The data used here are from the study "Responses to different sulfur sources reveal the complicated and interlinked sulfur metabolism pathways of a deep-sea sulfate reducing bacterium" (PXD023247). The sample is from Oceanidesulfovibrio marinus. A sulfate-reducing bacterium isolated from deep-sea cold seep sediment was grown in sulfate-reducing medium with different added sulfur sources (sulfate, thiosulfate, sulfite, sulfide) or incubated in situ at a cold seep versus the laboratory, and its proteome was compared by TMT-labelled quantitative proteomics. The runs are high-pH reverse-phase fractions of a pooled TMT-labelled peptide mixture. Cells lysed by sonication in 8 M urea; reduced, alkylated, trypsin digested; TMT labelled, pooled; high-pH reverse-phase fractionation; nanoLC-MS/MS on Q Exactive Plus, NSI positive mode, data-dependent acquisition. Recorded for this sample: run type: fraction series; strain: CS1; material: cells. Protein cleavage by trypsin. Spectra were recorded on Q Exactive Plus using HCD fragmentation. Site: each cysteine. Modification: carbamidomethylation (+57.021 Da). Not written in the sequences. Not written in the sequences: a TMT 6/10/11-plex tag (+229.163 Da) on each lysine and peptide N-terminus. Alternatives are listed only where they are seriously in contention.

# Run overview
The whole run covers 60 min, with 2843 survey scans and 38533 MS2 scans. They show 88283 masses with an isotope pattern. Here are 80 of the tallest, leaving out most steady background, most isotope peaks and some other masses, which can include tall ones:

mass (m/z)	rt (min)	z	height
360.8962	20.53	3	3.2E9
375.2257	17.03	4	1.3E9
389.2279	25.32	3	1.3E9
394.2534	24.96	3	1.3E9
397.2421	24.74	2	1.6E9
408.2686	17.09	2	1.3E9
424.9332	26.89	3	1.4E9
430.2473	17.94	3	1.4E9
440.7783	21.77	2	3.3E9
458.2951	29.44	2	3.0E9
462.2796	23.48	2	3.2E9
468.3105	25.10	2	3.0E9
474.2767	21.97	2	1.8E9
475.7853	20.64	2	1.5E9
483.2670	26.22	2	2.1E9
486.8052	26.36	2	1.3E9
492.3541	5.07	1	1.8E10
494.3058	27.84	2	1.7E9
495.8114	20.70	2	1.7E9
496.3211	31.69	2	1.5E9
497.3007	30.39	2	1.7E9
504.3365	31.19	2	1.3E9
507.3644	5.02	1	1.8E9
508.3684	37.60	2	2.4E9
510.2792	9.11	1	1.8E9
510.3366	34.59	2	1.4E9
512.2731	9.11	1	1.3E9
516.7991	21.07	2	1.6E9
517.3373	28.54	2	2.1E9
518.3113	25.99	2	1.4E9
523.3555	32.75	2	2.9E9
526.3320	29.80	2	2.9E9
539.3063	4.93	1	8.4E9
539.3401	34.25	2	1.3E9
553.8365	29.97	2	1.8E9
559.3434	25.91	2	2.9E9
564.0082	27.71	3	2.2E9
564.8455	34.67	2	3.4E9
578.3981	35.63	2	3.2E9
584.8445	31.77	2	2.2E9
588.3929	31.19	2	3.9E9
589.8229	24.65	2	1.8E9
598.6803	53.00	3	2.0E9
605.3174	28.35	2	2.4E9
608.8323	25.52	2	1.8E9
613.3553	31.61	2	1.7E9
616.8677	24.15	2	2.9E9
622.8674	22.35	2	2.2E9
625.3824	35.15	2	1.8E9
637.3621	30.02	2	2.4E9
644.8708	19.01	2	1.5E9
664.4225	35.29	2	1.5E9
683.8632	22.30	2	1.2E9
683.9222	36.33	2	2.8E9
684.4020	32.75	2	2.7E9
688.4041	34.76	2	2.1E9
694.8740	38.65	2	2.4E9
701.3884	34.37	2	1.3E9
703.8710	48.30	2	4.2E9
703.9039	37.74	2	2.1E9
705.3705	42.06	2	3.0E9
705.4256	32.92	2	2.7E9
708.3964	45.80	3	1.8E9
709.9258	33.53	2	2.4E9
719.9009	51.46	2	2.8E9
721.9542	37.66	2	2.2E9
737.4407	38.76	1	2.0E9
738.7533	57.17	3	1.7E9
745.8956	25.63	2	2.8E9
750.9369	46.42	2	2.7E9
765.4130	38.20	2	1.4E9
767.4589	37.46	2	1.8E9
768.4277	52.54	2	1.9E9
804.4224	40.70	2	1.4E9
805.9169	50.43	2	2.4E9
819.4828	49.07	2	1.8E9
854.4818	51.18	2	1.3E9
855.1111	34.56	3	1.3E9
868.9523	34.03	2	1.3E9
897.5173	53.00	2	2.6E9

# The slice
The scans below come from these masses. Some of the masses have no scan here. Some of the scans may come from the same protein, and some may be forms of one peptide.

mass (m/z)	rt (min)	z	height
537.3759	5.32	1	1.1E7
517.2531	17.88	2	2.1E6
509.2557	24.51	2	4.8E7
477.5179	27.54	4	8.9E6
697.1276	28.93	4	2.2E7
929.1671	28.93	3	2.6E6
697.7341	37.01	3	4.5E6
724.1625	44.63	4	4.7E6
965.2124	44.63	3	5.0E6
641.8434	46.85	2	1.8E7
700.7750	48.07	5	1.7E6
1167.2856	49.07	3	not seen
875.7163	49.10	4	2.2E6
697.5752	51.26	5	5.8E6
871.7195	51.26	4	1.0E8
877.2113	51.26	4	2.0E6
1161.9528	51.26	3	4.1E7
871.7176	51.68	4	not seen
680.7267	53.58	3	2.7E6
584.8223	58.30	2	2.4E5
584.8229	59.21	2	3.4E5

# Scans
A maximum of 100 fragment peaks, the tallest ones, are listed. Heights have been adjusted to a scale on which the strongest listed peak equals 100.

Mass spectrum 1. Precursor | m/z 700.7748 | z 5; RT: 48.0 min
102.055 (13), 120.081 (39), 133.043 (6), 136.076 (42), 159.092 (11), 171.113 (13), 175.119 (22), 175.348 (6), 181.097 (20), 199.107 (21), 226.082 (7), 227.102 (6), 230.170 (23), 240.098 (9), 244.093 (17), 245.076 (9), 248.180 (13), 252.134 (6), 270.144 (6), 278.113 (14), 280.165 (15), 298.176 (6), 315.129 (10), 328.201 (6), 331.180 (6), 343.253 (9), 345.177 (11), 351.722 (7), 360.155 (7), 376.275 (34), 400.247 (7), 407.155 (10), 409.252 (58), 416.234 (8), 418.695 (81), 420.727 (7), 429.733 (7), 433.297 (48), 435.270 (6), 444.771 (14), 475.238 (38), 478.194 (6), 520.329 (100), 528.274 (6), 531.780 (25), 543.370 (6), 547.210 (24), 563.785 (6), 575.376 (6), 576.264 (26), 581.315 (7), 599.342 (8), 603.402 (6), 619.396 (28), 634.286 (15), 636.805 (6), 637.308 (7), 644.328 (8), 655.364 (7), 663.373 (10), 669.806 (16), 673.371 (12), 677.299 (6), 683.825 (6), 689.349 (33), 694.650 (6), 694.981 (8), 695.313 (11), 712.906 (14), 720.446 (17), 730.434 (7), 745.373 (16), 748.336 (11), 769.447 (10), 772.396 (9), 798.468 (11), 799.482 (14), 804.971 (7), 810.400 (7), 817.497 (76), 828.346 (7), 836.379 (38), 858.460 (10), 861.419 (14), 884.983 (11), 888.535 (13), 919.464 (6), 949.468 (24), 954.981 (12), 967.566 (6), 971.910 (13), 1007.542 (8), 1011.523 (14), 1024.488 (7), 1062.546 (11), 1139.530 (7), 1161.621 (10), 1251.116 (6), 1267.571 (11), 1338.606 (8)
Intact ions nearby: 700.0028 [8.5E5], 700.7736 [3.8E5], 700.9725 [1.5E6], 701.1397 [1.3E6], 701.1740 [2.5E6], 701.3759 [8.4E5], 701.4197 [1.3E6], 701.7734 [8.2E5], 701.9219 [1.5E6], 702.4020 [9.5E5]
First choice: ADCIM[+15.9949]ILVPDQHQAAIYNEAIAPTVSGK
Certainty: 99%
Source protein: Ketol-acid reductoisomerase (NADP(+)) (ilvC, A0A6P1ZGI2)
Fragment assignments: 376.275 (y1) | 433.297 (y2) | 520.329 (y3) | 619.396 (y4) | 720.446 (y5) | 817.497 (y6) | 409.252 (y6^2) | 888.535 (y7) | 444.771 (y7^2) | 416.234 (b2) | 576.264 (b3) | 689.349 (b4) | 836.379 (b5) | 949.468 (b6) | 1062.546 (b7) | 1161.621 (b8) | 919.464 (b14^2) | 954.981 (b15^2) | 1011.523 (b16^2) | 351.722 (y5-18^2) | 799.482 (y6-18) | 400.247 (y6-18^2) | 171.113 (int PT-28) | 181.097 (int PT-18) | 199.107 (int PT) | 244.093 (int DQ) | 252.134 (int APT-18) | 270.144 (int APT) | 278.113 (int YN) | 280.165 (int PTV-18) | 298.176 (int PTV) | 315.129 (int NEA) | 345.177 (int TVSG) | 407.155 (int YNE) | 478.194 (int YNEA) | 677.299 (int PDQHQA) | 102.055 (Imm-E) | 133.043 (Imm-C(cam)) | 136.076 (Imm-Y) | 230.170 (intact tag)

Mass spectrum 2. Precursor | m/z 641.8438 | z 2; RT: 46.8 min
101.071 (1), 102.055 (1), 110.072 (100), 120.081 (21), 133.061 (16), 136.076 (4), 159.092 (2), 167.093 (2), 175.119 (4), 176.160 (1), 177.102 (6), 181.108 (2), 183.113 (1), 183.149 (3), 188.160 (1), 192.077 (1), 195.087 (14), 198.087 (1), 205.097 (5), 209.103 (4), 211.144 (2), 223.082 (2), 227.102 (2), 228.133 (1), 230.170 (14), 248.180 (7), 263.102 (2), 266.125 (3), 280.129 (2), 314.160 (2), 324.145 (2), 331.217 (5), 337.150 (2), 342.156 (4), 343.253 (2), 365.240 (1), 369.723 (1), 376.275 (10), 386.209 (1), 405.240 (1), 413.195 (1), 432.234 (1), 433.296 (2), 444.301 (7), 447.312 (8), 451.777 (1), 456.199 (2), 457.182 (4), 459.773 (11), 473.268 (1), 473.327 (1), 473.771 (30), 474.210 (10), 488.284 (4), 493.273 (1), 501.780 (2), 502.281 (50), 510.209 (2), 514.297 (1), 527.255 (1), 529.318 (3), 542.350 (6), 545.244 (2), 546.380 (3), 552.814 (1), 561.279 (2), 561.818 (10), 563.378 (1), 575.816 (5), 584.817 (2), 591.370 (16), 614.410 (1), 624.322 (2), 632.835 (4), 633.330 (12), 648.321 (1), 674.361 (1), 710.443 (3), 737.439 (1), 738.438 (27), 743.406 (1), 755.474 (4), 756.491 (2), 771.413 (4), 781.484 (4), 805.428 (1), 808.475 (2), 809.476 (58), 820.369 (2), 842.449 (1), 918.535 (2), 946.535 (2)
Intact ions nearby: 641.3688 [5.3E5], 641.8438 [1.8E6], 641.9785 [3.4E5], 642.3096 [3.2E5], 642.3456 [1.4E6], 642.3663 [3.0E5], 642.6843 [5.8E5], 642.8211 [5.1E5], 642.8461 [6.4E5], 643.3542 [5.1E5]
First choice: TLFFAHGFN
Certainty: 99%
Source protein: Ketol-acid reductoisomerase (NADP(+)) (ilvC, A0A6P1ZGI2)
Fragment assignments: 133.061 (y1) | 280.129 (y2) | 337.150 (y3) | 474.210 (y4) | 545.244 (y5) | 331.217 (b1) | 444.301 (b2) | 591.370 (b3) | 738.438 (b4) | 809.476 (b5) | 946.535 (b6) | 473.771 (b6^2) | 502.281 (b7^2) | 575.816 (b8^2) | 263.102 (y2-17) | 456.199 (y4-18) | 457.182 (y4-17) | 493.273 (b7-18^2) | 563.378 (a3) | 710.443 (a4) | 781.484 (a5) | 918.535 (a6) | 632.835 (parent-18^2) | 633.330 (parent-17^2) | 167.093 (int HG-28) | 177.102 (int GF-28) | 181.108 (int AH-28) | 195.087 (int HG) | 205.097 (int GF) | 209.103 (int AH) | 266.125 (int AHG) | 342.156 (int HGF) | 413.195 (int FAHG) | 110.072 (Imm-H) | 120.081 (Imm-F) | 230.170 (intact tag)

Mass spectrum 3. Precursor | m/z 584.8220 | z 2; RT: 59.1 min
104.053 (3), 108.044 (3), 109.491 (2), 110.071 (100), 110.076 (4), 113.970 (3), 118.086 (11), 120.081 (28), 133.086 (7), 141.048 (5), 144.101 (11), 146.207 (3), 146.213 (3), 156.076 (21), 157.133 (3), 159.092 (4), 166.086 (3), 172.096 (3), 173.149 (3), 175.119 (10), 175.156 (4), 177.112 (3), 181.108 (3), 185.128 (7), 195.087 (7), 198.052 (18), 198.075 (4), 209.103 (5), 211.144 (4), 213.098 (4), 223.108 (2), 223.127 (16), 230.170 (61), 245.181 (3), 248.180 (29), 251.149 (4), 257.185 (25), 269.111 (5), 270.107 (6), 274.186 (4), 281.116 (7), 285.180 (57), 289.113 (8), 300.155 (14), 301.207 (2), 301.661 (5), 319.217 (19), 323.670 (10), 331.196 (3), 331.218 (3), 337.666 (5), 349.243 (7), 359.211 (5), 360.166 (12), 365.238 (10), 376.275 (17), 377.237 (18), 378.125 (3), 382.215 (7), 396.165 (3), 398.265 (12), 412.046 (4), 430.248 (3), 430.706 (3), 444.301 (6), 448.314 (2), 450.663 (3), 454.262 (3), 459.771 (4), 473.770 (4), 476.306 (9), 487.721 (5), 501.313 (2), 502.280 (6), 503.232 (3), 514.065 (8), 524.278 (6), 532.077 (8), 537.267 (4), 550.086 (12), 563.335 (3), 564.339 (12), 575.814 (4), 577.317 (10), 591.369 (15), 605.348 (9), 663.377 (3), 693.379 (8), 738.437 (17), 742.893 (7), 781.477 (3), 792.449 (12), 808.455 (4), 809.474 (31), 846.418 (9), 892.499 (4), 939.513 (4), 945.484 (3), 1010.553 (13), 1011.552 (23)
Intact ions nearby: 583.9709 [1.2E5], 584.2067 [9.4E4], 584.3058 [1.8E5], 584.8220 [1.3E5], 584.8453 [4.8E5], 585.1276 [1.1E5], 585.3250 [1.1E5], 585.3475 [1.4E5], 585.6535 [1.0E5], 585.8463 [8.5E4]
Compared with scan 2, the neutral mass is about 114.04 Da lighter. The peaks in common include scan 2's b1, b2, b3, b4, b5, b6^2 and b7^2. Moved by the same mass: scan 2's y2 to 166.086 (y1 here), y3 to 223.108 (y2 here), y4 to 360.166 (y3 here).
First choice: TLFFAHGF
Certainty: 75%
Also possible: something unlisted, probability 25%
Source protein: Ketol-acid reductoisomerase (NADP(+)) (ilvC, A0A6P1ZGI2), if the peptide is right
Fragment assignments: 166.086 (y1) | 223.108 (y2) | 360.166 (y3) | 331.218 (b1) | 444.301 (b2) | 591.369 (b3) | 738.437 (b4) | 809.474 (b5) | 473.770 (b6^2) | 502.280 (b7^2) | 781.477 (a5) | 575.814 (parent-18^2) | 110.071 (Imm-H) | 120.081 (Imm-F) | 230.170 (intact tag)

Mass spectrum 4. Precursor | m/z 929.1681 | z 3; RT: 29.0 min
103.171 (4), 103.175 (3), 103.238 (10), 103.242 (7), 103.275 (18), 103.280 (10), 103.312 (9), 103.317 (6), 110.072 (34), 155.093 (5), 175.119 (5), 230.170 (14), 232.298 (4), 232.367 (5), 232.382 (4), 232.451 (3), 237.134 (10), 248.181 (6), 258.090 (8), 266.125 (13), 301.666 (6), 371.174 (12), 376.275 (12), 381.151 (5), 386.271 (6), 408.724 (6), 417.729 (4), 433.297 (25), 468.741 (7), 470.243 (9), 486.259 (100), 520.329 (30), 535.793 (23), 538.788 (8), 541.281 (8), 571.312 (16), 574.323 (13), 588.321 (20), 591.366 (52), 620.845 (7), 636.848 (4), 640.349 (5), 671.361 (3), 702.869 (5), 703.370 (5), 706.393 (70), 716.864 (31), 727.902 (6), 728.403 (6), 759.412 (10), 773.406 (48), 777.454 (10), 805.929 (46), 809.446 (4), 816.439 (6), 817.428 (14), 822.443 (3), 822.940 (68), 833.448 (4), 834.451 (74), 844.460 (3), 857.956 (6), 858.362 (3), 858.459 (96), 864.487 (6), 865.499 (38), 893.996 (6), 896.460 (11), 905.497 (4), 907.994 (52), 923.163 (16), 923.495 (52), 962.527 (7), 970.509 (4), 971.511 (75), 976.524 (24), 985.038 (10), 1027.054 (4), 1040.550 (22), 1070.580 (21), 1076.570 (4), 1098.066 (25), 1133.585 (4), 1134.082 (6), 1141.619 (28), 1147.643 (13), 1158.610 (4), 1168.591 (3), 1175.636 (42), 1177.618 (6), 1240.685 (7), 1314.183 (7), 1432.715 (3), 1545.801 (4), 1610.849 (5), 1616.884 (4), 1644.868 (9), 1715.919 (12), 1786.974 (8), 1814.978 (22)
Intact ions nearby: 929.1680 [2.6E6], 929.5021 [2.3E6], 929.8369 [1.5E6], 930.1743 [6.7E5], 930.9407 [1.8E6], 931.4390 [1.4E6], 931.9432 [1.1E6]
First choice: RVYEQGGGVPCLVAVHQDASGK
Certainty: 99%
Source protein: Ketol-acid reductoisomerase (NADP(+)) (ilvC, A0A6P1ZGI2)
Fragment assignments: 376.275 (y1) | 433.297 (y2) | 520.329 (y3) | 591.366 (y4) | 706.393 (y5) | 834.451 (y6) | 417.729 (y6^2) | 971.511 (y7) | 486.259 (y7^2) | 1070.580 (y8) | 535.793 (y8^2) | 1141.619 (y9) | 571.312 (y9^2) | 1240.685 (y10) | 620.845 (y10^2) | 1610.849 (y13) | 805.929 (y13^2) | 386.271 (b1) | 905.497 (b5) | 962.527 (b6) | 1076.570 (b8) | 538.788 (b8^2) | 1175.636 (b9) | 588.321 (b9^2) | 636.848 (b10^2) | 1432.715 (b11) | 716.864 (b11^2) | 1545.801 (b12) | 773.406 (b12^2) | 1644.868 (b13) | 822.940 (b13^2) | 1715.919 (b14) | 858.459 (b14^2) | 1814.978 (b15) | 907.994 (b15^2) | 976.524 (b16^2) | 1040.550 (b17^2) | 1098.066 (b18^2) | 1133.585 (b19^2) | 816.439 (y6-18) | 817.428 (y6-17) | 408.724 (y6-18^2) | 1158.610 (b9-17) | 1168.591 (b20-17^2) | 1147.643 (a9) | 1616.884 (a13) | 1786.974 (a15) | 923.163 (parent-18^3) | 923.495 (parent-17^3) | 237.134 (int VH) | 258.090 (int PC) | 266.125 (int HQ) | 371.174 (int PCL) | 381.151 (int HQD) | 470.243 (int VPCL) | 541.281 (int PCLVA) | 640.349 (int PCLVAV) | 110.072 (Imm-H) | 230.170 (intact tag) | 1134.082 (b19^2 M+1)

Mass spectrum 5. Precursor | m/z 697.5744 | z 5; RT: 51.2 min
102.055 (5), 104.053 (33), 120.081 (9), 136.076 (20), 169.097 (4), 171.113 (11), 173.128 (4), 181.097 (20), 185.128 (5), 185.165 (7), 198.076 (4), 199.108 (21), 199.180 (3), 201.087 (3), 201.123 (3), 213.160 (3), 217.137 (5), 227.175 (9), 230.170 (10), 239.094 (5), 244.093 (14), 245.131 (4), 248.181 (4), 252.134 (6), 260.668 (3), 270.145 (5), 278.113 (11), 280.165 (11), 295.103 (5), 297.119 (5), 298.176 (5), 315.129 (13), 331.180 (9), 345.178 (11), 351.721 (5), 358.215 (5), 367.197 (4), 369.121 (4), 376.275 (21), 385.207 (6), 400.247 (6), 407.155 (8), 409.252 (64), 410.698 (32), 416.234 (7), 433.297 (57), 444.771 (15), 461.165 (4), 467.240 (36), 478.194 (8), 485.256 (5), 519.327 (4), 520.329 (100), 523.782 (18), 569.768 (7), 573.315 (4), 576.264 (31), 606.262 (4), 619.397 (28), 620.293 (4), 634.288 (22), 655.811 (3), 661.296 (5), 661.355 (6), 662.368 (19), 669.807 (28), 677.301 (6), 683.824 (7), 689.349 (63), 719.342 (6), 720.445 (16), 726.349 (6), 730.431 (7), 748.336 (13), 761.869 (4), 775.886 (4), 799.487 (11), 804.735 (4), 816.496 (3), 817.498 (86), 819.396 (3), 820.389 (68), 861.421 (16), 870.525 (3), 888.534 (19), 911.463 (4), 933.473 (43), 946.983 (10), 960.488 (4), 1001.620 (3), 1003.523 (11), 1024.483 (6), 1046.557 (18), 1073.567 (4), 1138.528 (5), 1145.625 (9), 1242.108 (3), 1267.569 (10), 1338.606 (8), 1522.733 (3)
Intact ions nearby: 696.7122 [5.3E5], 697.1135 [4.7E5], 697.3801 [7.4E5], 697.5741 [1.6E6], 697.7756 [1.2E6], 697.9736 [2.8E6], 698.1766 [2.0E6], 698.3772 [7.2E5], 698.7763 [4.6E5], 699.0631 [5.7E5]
Compared with scan 1, this peptide measures about 16.00 Da lighter. The peaks in common include scan 1's y2, y3, y4, y5, y6, y6^2, y7 and y7^2. Shifted by that mass, divided by the ion's charge: that scan's b5 to 820.389, b6 to 933.473, b7 to 1046.557, b8 to 1145.625, b14^2 to 911.463.
First choice: ADCIMILVPDQHQAAIYNEAIAPTVSGK
Certainty: 99%
Source protein: Ketol-acid reductoisomerase (NADP(+)) (ilvC, A0A6P1ZGI2)
Fragment assignments: 376.275 (y1) | 433.297 (y2) | 520.329 (y3) | 260.668 (y3^2) | 619.397 (y4) | 720.445 (y5) | 817.498 (y6) | 409.252 (y6^2) | 888.534 (y7) | 444.771 (y7^2) | 1001.620 (y8) | 416.234 (b2) | 576.264 (b3) | 689.349 (b4) | 820.389 (b5) | 933.473 (b6) | 1046.557 (b7) | 1145.625 (b8) | 911.463 (b14^2) | 946.983 (b15^2) | 1003.523 (b16^2) | 1242.108 (b20^2) | 351.721 (y5-18^2) | 799.487 (y6-18) | 400.247 (y6-18^2) | 870.525 (y7-18) | 661.355 (a4) | 169.097 (int AP) | 171.113 (int PT-28) | 173.128 (int TV-28) | 181.097 (int PT-18) | 185.128 (int AI) | 185.165 (int LV-28) | 199.108 (int PT) | 199.180 (int IL-28) | 201.087 (int EA) | 201.123 (int TV) | 213.160 (int LV) | 217.137 (int IM-28) | 227.175 (int IL) | 244.093 (int DQ) | 245.131 (int IM) | 252.134 (int APT-18) | 270.145 (int APT) | 278.113 (int YN) | 280.165 (int PTV-18) | 297.119 (int NEA-18) | 298.176 (int PTV) | 315.129 (int NEA) | 345.178 (int TVSG) | 358.215 (int IMI) | 385.207 (int EAIA) | 407.155 (int YNE) | 478.194 (int YNEA) | 606.262 (int PDQHQ) | 677.301 (int PDQHQA) | 102.055 (Imm-E) | 104.053 (Imm-M) | 136.076 (Imm-Y) | 230.170 (intact tag)

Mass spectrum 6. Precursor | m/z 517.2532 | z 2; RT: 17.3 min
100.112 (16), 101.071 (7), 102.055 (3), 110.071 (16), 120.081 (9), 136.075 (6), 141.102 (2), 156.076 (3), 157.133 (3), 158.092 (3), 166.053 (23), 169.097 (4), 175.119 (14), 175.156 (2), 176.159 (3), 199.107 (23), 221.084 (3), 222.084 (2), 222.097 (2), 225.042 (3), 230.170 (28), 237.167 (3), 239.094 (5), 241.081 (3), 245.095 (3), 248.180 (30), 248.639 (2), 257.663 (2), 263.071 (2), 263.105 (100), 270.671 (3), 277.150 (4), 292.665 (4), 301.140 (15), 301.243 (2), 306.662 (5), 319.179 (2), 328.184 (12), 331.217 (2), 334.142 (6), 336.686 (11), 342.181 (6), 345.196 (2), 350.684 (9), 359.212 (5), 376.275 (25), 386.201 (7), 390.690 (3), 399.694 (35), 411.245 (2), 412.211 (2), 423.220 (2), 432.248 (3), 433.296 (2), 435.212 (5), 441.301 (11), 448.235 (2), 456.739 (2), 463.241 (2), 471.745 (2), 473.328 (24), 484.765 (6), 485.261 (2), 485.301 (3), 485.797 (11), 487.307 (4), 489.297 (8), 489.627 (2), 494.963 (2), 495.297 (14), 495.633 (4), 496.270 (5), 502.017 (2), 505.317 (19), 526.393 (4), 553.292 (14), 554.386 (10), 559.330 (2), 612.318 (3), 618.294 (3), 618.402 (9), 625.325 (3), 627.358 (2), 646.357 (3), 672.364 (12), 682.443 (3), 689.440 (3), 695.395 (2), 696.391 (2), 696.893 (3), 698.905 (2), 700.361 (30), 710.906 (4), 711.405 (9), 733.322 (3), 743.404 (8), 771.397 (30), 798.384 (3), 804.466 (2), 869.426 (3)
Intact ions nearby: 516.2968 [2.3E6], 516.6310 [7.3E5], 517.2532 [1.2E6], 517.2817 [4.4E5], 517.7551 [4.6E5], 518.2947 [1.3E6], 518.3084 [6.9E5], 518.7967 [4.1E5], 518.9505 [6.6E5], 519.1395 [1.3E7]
First choice: EHGFAPM[+15.9949]
Certainty: 98%
Source protein: Ketol-acid reductoisomerase (NADP(+)) (ilvC, A0A6P1ZGI2)
Fragment assignments: 166.053 (y1) | 263.105 (y2) | 334.142 (y3) | 359.212 (b1) | 496.270 (b2) | 553.292 (b3) | 700.361 (b4) | 350.684 (b4^2) | 771.397 (b5) | 386.201 (b5^2) | 199.107 (y2-64) | 245.095 (y2-18) | 331.217 (a1) | 672.364 (a4) | 743.404 (a5) | 102.055 (Imm-E) | 110.071 (Imm-H) | 120.081 (Imm-F) | 230.170 (intact tag)

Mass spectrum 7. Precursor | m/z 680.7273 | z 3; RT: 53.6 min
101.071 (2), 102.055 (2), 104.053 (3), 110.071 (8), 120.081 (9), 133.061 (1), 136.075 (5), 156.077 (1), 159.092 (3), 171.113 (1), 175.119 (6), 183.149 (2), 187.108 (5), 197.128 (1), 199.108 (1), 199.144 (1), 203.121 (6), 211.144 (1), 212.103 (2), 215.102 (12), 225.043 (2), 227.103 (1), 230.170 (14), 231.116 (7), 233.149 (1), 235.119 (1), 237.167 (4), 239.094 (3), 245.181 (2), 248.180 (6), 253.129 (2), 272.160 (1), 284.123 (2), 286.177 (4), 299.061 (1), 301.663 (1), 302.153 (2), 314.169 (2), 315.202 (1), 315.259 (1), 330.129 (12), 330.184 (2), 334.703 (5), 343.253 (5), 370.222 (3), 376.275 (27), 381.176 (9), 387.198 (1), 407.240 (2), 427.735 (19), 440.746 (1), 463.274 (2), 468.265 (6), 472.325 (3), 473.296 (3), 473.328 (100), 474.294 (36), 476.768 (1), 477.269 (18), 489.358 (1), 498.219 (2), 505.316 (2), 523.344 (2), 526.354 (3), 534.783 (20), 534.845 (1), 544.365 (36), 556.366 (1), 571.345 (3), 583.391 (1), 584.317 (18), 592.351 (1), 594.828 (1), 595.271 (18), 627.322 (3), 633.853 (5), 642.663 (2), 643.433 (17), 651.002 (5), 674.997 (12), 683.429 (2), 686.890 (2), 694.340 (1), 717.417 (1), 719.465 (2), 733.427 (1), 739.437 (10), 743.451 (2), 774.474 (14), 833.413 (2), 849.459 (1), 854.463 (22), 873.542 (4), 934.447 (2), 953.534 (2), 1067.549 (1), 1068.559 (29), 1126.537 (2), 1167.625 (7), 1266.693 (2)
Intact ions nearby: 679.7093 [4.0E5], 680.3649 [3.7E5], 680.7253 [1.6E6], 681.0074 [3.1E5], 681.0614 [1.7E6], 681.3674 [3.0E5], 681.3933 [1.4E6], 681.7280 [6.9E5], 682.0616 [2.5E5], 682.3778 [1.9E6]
First choice: IMPPADVDVVMVAPK
Certainty: 99%
Source protein: Ketol-acid reductoisomerase (NADP(+)) (ilvC, A0A6P1ZGI2)
Fragment assignments: 376.275 (y1) | 473.328 (y2) | 237.167 (y2^2) | 544.365 (y3) | 643.433 (y4) | 774.474 (y5) | 873.542 (y6) | 686.890 (y11^2) | 849.459 (y14^2) | 343.253 (b1) | 474.294 (b2) | 571.345 (b3) | 739.437 (b5) | 854.463 (b6) | 953.534 (b7) | 1068.559 (b8) | 1167.625 (b9) | 1266.693 (b10) | 526.354 (y3-18) | 315.259 (a1) | 171.113 (int VA) | 187.108 (int DV-28) | 199.144 (int VV) | 203.121 (int VM-28) | 215.102 (int DV) | 231.116 (int VM) | 284.123 (int PAD) | 302.153 (int MVA) | 314.169 (int VDV) | 330.129 (int DVD) | 330.184 (int VVM) | 381.176 (int PPAD) | 498.219 (int PADVD) | 595.271 (int PPADVD) | 104.053 (Imm-M) | 230.170 (intact tag)

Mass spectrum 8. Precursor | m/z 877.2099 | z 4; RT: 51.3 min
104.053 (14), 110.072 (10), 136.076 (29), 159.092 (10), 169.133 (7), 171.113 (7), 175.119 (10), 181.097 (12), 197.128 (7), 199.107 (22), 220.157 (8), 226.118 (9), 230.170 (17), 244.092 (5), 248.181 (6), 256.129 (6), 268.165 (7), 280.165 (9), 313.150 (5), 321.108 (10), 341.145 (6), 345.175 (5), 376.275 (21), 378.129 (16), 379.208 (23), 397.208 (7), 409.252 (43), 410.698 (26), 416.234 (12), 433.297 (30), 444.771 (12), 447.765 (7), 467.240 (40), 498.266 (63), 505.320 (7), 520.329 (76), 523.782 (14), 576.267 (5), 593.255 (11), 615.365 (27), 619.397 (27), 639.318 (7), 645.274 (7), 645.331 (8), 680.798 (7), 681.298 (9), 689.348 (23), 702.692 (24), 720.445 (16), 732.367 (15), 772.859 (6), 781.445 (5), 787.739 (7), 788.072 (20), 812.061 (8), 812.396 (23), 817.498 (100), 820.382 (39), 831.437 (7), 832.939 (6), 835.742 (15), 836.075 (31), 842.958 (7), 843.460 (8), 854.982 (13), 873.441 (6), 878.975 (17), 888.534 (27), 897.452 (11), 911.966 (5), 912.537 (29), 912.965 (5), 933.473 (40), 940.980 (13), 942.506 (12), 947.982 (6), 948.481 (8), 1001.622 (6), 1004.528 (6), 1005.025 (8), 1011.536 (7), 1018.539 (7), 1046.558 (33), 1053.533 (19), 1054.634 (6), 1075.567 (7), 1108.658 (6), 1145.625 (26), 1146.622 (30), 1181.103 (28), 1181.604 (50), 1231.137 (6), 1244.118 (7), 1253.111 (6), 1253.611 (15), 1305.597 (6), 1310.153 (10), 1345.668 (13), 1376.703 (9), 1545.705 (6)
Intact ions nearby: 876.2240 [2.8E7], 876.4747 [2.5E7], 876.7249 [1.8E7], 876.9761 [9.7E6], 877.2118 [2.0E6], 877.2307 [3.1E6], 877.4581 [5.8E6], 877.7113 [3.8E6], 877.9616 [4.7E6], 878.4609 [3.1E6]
Compared with scan 5, the neutral mass is about 21.97 Da heavier. Shared peaks include scan 5's y3, y4, y5, y6, y6^2, y7, y7^2 and y8. Moved by the same mass, divided by the ion's charge: scan 5's b20^2 to 1253.111.
First choice: ADCIMILVPDQHQAAIYNEAIAPTVSGK + a sodium ion in place of a proton (+21.982 Da) (site open)
Certainty: 90%
Source protein: Ketol-acid reductoisomerase (NADP(+)) (ilvC, A0A6P1ZGI2)
Fragment assignments: 376.275 (y1) | 433.297 (y2) | 520.329 (y3) | 619.397 (y4) | 720.445 (y5) | 817.498 (y6) | 409.252 (y6^2) | 888.534 (y7) | 444.771 (y7^2) | 1001.622 (y8) | 842.958 (y14^2) | 942.506 (y16^2) | 1181.103 (y20^2) | 787.739 (y20^3) | 416.234 (b2) | 576.267 (b3) | 689.348 (b4) | 820.382 (b5) | 933.473 (b6) | 1046.558 (b7) | 1145.625 (b8) | 1253.111 (b20^2) | 169.133 (int VP-28) | 171.113 (int PT-28) | 181.097 (int PT-18) | 197.128 (int VP) | 199.107 (int PT) | 244.092 (int DQ) | 341.145 (int PDQ) | 345.175 (int TVSG) | 104.053 (Imm-M) | 110.072 (Imm-H) | 136.076 (Imm-Y) | 230.170 (intact tag) | 843.460 (y14^2 M+1) | 1146.622 (b8 M+1) | 1181.604 (y20^2 M+1) | 1253.611 (b20^2 M+1)

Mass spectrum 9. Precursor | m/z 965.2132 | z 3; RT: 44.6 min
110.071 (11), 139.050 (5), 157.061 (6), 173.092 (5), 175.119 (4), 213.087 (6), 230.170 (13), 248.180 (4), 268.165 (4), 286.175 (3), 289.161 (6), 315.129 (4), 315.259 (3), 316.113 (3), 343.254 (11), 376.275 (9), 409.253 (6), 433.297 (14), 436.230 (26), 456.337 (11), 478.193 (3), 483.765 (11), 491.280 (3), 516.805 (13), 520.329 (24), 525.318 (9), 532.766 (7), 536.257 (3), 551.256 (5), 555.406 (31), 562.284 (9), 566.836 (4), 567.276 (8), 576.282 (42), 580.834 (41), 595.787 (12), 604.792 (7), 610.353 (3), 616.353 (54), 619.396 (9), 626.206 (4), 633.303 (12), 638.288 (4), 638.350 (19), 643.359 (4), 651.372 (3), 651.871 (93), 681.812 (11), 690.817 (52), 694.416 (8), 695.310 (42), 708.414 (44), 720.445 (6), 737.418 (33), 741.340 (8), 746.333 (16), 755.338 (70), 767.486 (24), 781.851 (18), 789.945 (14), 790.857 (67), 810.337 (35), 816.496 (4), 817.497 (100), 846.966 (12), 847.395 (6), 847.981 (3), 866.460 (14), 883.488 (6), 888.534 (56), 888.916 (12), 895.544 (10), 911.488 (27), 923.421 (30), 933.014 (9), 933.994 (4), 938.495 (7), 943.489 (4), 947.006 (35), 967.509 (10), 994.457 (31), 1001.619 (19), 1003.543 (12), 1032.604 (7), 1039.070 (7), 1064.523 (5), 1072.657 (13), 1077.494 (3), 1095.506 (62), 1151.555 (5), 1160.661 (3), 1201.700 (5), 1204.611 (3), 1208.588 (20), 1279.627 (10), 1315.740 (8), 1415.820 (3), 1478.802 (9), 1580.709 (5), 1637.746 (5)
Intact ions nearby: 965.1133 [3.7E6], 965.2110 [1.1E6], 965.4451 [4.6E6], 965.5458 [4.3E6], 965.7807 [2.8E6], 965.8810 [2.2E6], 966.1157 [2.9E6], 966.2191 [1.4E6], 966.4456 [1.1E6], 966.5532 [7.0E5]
Compared with scan 5, this peptide measures about 590.22 Da lighter. Shared peaks include scan 5's y2, y3, y4, y5, y6, y6^2, y7 and y8. Moved by the same mass, divided by the ion's charge: that scan's b6 to 343.254 (b1 here), b7 to 456.337 (b2 here), b8 to 555.406 (b3 here), b14^2 to 616.353 (b9^2 here), b15^2 to 651.871 (b10^2 here).
First choice: ILVPDQHQAAIYNEAIAPTVSGK
Certainty: 99%
Source protein: Ketol-acid reductoisomerase (NADP(+)) (ilvC, A0A6P1ZGI2)
Fragment assignments: 376.275 (y1) | 433.297 (y2) | 520.329 (y3) | 619.396 (y4) | 720.445 (y5) | 817.497 (y6) | 409.253 (y6^2) | 888.534 (y7) | 1001.619 (y8) | 1072.657 (y9) | 1201.700 (y10) | 1315.740 (y11) | 1478.802 (y12) | 343.254 (b1) | 456.337 (b2) | 555.406 (b3) | 767.486 (b5) | 895.544 (b6) | 1032.604 (b7) | 516.805 (b7^2) | 1160.661 (b8) | 580.834 (b8^2) | 616.353 (b9^2) | 651.871 (b10^2) | 1415.820 (b11) | 708.414 (b11^2) | 789.945 (b12^2) | 846.966 (b13^2) | 911.488 (b14^2) | 947.006 (b15^2) | 1003.543 (b16^2) | 1039.070 (b17^2) | 643.359 (b10-17^2) | 938.495 (b15-17^2) | 315.259 (a1) | 213.087 (int PD) | 315.129 (int NEA) | 478.193 (int YNEA) | 110.071 (Imm-H) | 230.170 (intact tag)

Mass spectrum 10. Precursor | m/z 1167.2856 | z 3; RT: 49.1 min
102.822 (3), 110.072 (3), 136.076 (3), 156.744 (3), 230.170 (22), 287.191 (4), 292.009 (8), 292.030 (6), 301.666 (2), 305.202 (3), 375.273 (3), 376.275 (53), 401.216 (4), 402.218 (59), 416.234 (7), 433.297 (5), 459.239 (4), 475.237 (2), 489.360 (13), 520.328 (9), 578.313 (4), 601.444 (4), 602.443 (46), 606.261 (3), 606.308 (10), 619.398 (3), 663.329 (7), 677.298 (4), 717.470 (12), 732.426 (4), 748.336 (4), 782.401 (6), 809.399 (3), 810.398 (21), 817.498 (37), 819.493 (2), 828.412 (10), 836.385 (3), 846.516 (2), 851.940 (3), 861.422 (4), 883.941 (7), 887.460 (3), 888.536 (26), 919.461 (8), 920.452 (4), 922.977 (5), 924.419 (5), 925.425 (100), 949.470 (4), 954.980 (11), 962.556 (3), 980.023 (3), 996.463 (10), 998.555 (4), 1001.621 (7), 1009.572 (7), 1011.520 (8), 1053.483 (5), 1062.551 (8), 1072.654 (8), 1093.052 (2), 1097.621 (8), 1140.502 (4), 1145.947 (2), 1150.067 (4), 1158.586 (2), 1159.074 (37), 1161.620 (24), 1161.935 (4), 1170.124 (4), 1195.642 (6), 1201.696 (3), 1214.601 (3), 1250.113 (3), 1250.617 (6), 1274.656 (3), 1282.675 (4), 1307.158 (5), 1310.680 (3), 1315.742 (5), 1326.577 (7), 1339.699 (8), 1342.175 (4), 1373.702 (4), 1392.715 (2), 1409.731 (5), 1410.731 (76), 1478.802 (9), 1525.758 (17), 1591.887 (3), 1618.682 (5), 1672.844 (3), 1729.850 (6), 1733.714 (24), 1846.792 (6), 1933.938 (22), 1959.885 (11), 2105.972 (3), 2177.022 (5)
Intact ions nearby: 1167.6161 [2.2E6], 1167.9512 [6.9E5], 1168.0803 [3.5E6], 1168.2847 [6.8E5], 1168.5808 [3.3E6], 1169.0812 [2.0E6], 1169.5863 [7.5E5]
Same neutral mass as scan 1, in a different charge state. The peaks in common include that scan's b15^2, b16^2, y1, y2, y3, y4, y6 and y7.
First choice: ADCIM[+15.9949]ILVPDQHQAAIYNEAIAPTVSGK
Certainty: 99%
Source protein: Ketol-acid reductoisomerase (NADP(+)) (ilvC, A0A6P1ZGI2)
Fragment assignments: 376.275 (y1) | 433.297 (y2) | 520.328 (y3) | 619.398 (y4) | 817.498 (y6) | 888.536 (y7) | 1001.621 (y8) | 1072.654 (y9) | 1201.696 (y10) | 1315.742 (y11) | 1478.802 (y12) | 1591.887 (y13) | 416.234 (b2) | 836.385 (b5) | 949.470 (b6) | 1062.551 (b7) | 1161.620 (b8) | 1373.702 (b10) | 883.941 (b13^2) | 919.461 (b14^2) | 954.980 (b15^2) | 1011.520 (b16^2) | 1093.052 (b17^2) | 1150.067 (b18^2) | 1214.601 (b19^2) | 1250.113 (b20^2) | 1342.175 (b22^2) | 998.555 (b7-64) | 1097.621 (b8-64) | 1525.758 (b26-17^2) | 1145.947 (parent-64^3) | 606.261 (int PDQHQ) | 677.298 (int PDQHQA) | 110.072 (Imm-H) | 136.076 (Imm-Y) | 230.170 (intact tag) | 1250.617 (b20^2 M+1)

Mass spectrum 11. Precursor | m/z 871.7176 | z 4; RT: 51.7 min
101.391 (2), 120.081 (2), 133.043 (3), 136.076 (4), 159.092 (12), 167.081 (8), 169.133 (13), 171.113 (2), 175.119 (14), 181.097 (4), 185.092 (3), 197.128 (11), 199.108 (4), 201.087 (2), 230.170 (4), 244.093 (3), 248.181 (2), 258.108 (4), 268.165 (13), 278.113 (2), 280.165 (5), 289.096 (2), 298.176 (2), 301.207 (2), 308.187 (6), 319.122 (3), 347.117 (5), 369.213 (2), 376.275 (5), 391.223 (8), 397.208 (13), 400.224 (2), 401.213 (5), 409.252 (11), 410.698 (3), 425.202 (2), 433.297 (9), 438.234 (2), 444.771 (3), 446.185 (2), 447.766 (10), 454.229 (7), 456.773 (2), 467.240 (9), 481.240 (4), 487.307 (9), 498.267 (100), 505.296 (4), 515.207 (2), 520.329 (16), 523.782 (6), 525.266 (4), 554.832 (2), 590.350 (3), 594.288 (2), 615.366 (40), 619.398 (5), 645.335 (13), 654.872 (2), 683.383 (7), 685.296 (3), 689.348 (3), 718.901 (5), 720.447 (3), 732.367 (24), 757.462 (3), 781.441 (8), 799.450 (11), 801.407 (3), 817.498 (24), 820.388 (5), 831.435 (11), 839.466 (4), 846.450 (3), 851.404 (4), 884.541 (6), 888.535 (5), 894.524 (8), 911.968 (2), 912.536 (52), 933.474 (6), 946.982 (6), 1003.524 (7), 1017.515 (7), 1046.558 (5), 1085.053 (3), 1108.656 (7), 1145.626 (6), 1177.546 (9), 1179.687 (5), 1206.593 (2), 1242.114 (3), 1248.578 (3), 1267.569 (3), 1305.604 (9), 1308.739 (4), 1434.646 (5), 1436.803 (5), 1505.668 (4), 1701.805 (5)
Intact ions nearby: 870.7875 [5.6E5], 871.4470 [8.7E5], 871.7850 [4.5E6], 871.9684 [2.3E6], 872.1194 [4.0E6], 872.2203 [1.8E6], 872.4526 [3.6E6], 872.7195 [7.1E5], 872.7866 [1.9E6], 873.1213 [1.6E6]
The same neutral mass as scan 5, at another charge and at about the same time. Shared peaks include that scan's y2, y3, y4, y5, y6, y6^2, y7 and y7^2.
First choice: ADCIMILVPDQHQAAIYNEAIAPTVSGK
Certainty: 99%
Source protein: Ketol-acid reductoisomerase (NADP(+)) (ilvC, A0A6P1ZGI2)
Fragment assignments: 376.275 (y1) | 433.297 (y2) | 520.329 (y3) | 619.398 (y4) | 720.447 (y5) | 817.498 (y6) | 409.252 (y6^2) | 888.535 (y7) | 444.771 (y7^2) | 301.207 (b1) | 689.348 (b4) | 820.388 (b5) | 933.474 (b6) | 1046.558 (b7) | 1145.626 (b8) | 946.982 (b15^2) | 1003.524 (b16^2) | 1085.053 (b17^2) | 1206.593 (b19^2) | 1242.114 (b20^2) | 133.043 (Imm-C(cam)) | 136.076 (Imm-Y) | 230.170 (intact tag)
Probable co-eluting peptide: ASVQPSLPVAEGACWVSFPPER (3+), giving 175.119 (y1) | 401.213 (y3) | 487.307 (b3) | 498.267 (y4) | 615.366 (b4) | 645.335 (y5) | 732.367 (y6) | 799.450 (b6) | 831.435 (y7) | 912.536 (b7) | 1017.515 (y8) | 1108.656 (b9) | 1177.546 (y9) | 1179.687 (b10) | 1248.578 (y10) | 1305.604 (y11) | 1308.739 (b11) | 1434.646 (y12) | 1701.805 (y15)

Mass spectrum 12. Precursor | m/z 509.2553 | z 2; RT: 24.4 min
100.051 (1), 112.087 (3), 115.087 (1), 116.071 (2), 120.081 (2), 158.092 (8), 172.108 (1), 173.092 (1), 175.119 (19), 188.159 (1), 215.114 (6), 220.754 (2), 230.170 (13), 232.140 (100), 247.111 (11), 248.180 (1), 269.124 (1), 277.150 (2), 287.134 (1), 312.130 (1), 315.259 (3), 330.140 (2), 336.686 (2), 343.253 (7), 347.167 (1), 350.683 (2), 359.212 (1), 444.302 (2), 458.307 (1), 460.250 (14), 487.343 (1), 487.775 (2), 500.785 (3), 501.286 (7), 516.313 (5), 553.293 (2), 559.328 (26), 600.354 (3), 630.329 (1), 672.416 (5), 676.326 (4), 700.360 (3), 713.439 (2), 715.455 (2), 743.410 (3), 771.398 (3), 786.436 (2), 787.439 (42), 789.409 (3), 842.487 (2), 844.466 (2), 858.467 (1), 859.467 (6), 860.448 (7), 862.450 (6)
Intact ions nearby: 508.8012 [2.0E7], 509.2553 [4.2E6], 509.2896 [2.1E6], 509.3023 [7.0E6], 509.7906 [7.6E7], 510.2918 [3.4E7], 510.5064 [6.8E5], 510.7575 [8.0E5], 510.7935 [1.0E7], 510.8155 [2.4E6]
First choice: EHGFAPM
Certainty: 25%
Also possible: something unlisted, probability 75%
Source protein: Ketol-acid reductoisomerase (NADP(+)) (ilvC, A0A6P1ZGI2), if the peptide is right
Fragment assignments: 247.111 (y2) | 359.212 (b1) | 553.293 (b3) | 700.360 (b4) | 350.683 (b4^2) | 771.398 (b5) | 120.081 (Imm-F) | 230.170 (intact tag)

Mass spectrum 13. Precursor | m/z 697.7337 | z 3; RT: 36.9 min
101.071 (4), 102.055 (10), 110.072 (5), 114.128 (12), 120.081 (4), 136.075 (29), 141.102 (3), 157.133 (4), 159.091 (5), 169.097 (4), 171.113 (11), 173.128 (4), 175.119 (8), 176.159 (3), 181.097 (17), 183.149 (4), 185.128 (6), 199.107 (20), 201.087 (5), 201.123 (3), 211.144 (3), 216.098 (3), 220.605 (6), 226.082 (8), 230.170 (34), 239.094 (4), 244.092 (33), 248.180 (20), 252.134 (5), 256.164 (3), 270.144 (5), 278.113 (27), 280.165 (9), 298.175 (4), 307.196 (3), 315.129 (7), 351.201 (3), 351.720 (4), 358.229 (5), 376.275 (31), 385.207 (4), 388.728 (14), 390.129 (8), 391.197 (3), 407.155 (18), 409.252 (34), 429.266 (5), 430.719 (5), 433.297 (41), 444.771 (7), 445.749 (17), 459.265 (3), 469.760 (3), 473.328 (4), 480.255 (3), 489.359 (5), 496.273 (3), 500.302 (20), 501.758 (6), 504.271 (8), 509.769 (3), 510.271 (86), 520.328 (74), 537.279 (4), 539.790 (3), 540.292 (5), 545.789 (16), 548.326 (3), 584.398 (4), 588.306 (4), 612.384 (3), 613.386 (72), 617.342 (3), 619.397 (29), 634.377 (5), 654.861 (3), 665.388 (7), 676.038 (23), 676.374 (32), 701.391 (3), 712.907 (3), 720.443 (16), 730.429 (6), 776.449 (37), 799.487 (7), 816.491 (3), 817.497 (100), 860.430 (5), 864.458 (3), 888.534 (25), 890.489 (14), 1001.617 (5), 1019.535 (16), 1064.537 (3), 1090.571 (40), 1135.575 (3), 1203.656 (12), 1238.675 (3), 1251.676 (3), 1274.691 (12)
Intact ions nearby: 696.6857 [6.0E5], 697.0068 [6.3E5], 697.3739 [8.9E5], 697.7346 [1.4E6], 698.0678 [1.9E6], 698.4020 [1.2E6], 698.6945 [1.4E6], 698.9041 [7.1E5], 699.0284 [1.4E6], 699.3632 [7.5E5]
Relative to scan 9, the neutral mass is about 802.44 Da lighter. Shared peaks include that scan's y2, y3, y4, y5, y6, y6^2, y7 and y8. Moved by the same mass: that scan's b8 to 358.229 (b1 here), b11 to 613.386 (b4 here).
First choice: QAAIYNEAIAPTVSGK
Certainty: 99%
Source protein: Ketol-acid reductoisomerase (NADP(+)) (ilvC, A0A6P1ZGI2)
Fragment assignments: 376.275 (y1) | 433.297 (y2) | 520.328 (y3) | 619.397 (y4) | 720.443 (y5) | 817.497 (y6) | 409.252 (y6^2) | 888.534 (y7) | 444.771 (y7^2) | 1001.617 (y8) | 358.229 (b1) | 429.266 (b2) | 500.302 (b3) | 613.386 (b4) | 776.449 (b5) | 890.489 (b6) | 1019.535 (b7) | 1090.571 (b8) | 1203.656 (b9) | 1274.691 (b10) | 351.720 (y5-18^2) | 799.487 (y6-18) | 141.102 (int AP-28) | 157.133 (int AI-28) | 169.097 (int AP) | 171.113 (int PT-28) | 173.128 (int TV-28) | 181.097 (int PT-18) | 185.128 (int AI) | 199.107 (int PT) | 201.087 (int EA) | 201.123 (int TV) | 216.098 (int NE-28) | 226.082 (int NE-18) | 244.092 (int NE) | 252.134 (int APT-18) | 256.164 (int AAI) | 270.144 (int APT) | 278.113 (int YN) | 280.165 (int PTV-18) | 298.175 (int PTV) | 315.129 (int NEA) | 385.207 (int EAIA) | 391.197 (int IYN) | 407.155 (int YNE) | 101.071 (Imm-Q) | 102.055 (Imm-E) | 136.075 (Imm-Y) | 230.170 (intact tag)

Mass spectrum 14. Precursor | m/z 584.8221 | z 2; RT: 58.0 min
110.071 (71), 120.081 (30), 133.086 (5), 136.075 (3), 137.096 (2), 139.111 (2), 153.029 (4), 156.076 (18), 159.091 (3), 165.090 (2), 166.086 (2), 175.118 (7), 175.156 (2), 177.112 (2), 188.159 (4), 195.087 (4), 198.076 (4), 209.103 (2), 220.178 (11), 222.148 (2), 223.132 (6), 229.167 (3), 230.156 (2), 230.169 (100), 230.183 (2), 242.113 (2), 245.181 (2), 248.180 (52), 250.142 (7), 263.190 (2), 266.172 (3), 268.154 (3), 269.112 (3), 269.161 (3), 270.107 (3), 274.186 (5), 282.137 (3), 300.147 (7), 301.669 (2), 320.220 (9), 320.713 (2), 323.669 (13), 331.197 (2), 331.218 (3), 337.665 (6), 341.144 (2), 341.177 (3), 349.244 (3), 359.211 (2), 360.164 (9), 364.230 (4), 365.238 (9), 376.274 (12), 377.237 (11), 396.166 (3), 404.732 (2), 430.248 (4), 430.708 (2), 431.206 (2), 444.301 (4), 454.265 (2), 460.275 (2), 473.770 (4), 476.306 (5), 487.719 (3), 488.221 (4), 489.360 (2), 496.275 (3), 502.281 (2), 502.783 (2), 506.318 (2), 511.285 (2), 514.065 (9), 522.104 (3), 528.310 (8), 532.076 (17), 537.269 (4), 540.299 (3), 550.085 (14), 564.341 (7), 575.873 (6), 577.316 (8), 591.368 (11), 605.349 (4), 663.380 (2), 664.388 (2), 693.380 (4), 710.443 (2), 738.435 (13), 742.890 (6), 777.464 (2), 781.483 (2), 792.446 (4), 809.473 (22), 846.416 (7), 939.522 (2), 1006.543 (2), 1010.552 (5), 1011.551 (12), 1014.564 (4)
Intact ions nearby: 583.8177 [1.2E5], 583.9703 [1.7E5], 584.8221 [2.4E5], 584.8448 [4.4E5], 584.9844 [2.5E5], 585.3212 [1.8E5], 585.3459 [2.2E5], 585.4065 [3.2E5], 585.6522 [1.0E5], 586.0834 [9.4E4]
Compared with scan 2, this peptide measures about 114.04 Da lighter. Shared peaks include scan 2's b1, b2, b3, b4, b5, b6^2 and b7^2. Shifted by that mass: scan 2's y2 to 166.086 (y1 here), y4 to 360.164 (y3 here), y5 to 431.206 (y4 here).
First choice: TLFFAHGF
Certainty: 70%
Also possible: something unlisted, probability 30%
Source protein: Ketol-acid reductoisomerase (NADP(+)) (ilvC, A0A6P1ZGI2), if the peptide is right
Fragment assignments: 166.086 (y1) | 360.164 (y3) | 431.206 (y4) | 331.218 (b1) | 444.301 (b2) | 591.368 (b3) | 738.435 (b4) | 809.473 (b5) | 473.770 (b6^2) | 502.281 (b7^2) | 710.443 (a4) | 781.483 (a5) | 110.071 (Imm-H) | 120.081 (Imm-F) | 230.169 (intact tag) | 502.783 (b7^2 M+1)

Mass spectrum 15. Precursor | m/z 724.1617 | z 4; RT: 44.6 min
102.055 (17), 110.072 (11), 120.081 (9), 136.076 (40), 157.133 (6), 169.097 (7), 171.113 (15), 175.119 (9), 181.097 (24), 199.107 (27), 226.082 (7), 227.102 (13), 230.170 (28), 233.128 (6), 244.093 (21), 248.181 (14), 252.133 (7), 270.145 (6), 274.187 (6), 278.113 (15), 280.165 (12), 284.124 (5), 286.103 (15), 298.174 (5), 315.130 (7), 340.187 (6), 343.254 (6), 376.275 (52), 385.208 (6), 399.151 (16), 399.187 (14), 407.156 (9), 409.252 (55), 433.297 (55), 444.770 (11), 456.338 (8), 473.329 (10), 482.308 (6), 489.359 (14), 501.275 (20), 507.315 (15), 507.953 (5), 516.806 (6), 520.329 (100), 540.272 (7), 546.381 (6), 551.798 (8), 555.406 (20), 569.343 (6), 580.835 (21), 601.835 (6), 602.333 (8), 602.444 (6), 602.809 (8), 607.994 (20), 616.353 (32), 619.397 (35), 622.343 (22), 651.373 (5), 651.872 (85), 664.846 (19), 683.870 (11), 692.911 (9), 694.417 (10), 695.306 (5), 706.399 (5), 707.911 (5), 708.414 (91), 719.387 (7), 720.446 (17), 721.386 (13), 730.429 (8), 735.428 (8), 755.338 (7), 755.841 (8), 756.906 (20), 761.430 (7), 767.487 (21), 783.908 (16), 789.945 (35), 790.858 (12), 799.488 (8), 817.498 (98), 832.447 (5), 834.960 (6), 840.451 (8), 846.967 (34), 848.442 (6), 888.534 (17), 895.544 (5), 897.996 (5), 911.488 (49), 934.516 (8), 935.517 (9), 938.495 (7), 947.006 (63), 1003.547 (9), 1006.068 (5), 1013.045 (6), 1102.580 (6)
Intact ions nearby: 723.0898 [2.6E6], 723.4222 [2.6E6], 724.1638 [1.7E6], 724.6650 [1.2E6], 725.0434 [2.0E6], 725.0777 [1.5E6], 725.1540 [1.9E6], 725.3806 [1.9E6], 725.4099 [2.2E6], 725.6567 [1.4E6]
Same neutral mass as scan 9, at another charge and at about the same time. Recurring here: scan 9's y1, y2, y3, y4, y5, y6, y6^2 and y7.
First choice: ILVPDQHQAAIYNEAIAPTVSGK
Certainty: 99%
Source protein: Ketol-acid reductoisomerase (NADP(+)) (ilvC, A0A6P1ZGI2)
Fragment assignments: 376.275 (y1) | 433.297 (y2) | 520.329 (y3) | 619.397 (y4) | 720.446 (y5) | 817.498 (y6) | 409.252 (y6^2) | 888.534 (y7) | 444.770 (y7^2) | 343.254 (b1) | 456.338 (b2) | 555.406 (b3) | 767.487 (b5) | 895.544 (b6) | 516.806 (b7^2) | 580.835 (b8^2) | 616.353 (b9^2) | 651.872 (b10^2) | 708.414 (b11^2) | 789.945 (b12^2) | 846.967 (b13^2) | 911.488 (b14^2) | 947.006 (b15^2) | 1003.547 (b16^2) | 799.488 (y6-18) | 938.495 (b15-17^2) | 169.097 (int AP) | 171.113 (int PT-28) | 181.097 (int PT-18) | 199.107 (int PT) | 244.093 (int DQ) | 252.133 (int APT-18) | 270.145 (int APT) | 278.113 (int YN) | 280.165 (int PTV-18) | 298.174 (int PTV) | 315.130 (int NEA) | 385.208 (int EAIA) | 407.156 (int YNE) | 102.055 (Imm-E) | 110.072 (Imm-H) | 136.076 (Imm-Y) | 230.170 (intact tag)

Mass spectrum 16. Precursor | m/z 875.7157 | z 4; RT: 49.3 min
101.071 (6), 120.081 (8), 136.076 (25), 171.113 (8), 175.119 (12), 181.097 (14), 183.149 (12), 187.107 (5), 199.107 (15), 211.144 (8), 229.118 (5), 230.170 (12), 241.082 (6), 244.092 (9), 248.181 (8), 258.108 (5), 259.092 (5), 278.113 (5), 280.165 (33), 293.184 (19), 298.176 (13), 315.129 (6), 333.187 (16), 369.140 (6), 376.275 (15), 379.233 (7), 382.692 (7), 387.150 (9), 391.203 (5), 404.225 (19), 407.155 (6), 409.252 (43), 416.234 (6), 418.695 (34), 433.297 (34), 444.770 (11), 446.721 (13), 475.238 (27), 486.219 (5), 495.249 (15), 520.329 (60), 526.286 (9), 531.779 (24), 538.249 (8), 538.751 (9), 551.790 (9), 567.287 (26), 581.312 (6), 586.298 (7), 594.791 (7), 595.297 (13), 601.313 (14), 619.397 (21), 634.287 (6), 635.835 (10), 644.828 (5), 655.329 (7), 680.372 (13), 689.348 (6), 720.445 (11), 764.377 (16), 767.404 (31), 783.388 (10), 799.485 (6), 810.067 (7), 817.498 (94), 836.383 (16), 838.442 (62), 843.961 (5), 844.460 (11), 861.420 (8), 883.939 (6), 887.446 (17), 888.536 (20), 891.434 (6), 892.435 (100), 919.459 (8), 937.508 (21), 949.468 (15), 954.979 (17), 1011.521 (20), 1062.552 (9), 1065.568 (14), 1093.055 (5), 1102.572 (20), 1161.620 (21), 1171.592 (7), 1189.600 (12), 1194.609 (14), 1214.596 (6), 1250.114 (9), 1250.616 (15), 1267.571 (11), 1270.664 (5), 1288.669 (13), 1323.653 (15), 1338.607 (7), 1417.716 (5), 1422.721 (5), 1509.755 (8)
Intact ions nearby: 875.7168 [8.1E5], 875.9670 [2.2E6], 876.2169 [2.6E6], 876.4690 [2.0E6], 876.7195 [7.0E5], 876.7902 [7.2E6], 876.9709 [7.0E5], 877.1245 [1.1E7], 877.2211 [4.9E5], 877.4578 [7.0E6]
Same neutral mass as scan 10, in a different charge state and at about the same time. Shared peaks include that scan's b19^2, b20^2, y1, y2, y3, y4, y6 and y7.
First choice: ADCIM[+15.9949]ILVPDQHQAAIYNEAIAPTVSGK
Certainty: 99%
Source protein: Ketol-acid reductoisomerase (NADP(+)) (ilvC, A0A6P1ZGI2)
Fragment assignments: 376.275 (y1) | 433.297 (y2) | 520.329 (y3) | 619.397 (y4) | 720.445 (y5) | 817.498 (y6) | 409.252 (y6^2) | 888.536 (y7) | 444.770 (y7^2) | 416.234 (b2) | 689.348 (b4) | 836.383 (b5) | 949.468 (b6) | 1062.552 (b7) | 1161.620 (b8) | 883.939 (b13^2) | 919.459 (b14^2) | 954.979 (b15^2) | 1011.521 (b16^2) | 1093.055 (b17^2) | 1214.596 (b19^2) | 1250.114 (b20^2) | 799.485 (y6-18) | 280.165 (int PTV-18) | 298.176 (int PTV) | 315.129 (int NEA) | 407.155 (int YNE) | 101.071 (Imm-Q) | 136.076 (Imm-Y) | 230.170 (intact tag) | 1250.616 (b20^2 M+1)

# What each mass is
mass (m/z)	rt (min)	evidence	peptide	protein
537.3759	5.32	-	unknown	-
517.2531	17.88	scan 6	EHGFAPM[+15.9949]	ilvC
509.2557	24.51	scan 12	EHGFAPM (only a guess)	ilvC, if the peptide is right
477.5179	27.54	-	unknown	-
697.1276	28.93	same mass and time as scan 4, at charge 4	RVYEQGGGVPCLVAVHQDASGK	ilvC
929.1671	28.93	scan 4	RVYEQGGGVPCLVAVHQDASGK	ilvC
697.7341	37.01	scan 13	QAAIYNEAIAPTVSGK	ilvC
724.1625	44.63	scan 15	ILVPDQHQAAIYNEAIAPTVSGK	ilvC
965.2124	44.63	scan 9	ILVPDQHQAAIYNEAIAPTVSGK	ilvC
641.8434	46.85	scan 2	TLFFAHGFN	ilvC
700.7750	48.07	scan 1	ADCIM[+15.9949]ILVPDQHQAAIYNEAIAPTVSGK	ilvC
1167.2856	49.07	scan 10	ADCIM[+15.9949]ILVPDQHQAAIYNEAIAPTVSGK	ilvC
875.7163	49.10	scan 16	ADCIM[+15.9949]ILVPDQHQAAIYNEAIAPTVSGK	ilvC
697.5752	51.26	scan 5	ADCIMILVPDQHQAAIYNEAIAPTVSGK	ilvC
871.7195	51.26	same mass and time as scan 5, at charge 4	ADCIMILVPDQHQAAIYNEAIAPTVSGK	ilvC
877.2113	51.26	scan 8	ADCIMILVPDQHQAAIYNEAIAPTVSGK with a sodium ion in place of a proton (+21.982 Da) (unlocalised)	ilvC
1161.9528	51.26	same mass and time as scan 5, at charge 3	ADCIMILVPDQHQAAIYNEAIAPTVSGK	ilvC
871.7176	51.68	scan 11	ADCIMILVPDQHQAAIYNEAIAPTVSGK	ilvC
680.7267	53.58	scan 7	IMPPADVDVVMVAPK	ilvC
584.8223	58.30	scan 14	TLFFAHGF (uncertain)	ilvC, if the peptide is right
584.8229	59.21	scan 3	TLFFAHGF (uncertain)	ilvC, if the peptide is right

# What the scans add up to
- Scans 1, 2, 4, 5, 6, 7, 8, 9, 10, 11, 13, 15 and 16: 7 peptides of Ketol-acid reductoisomerase (NADP(+)) (ilvC, A0A6P1ZGI2). These scans cover residues 58-64, 73-109, 115-129 and 137-158 of its 328 residues. Scans 3, 12 and 14 may belong here too.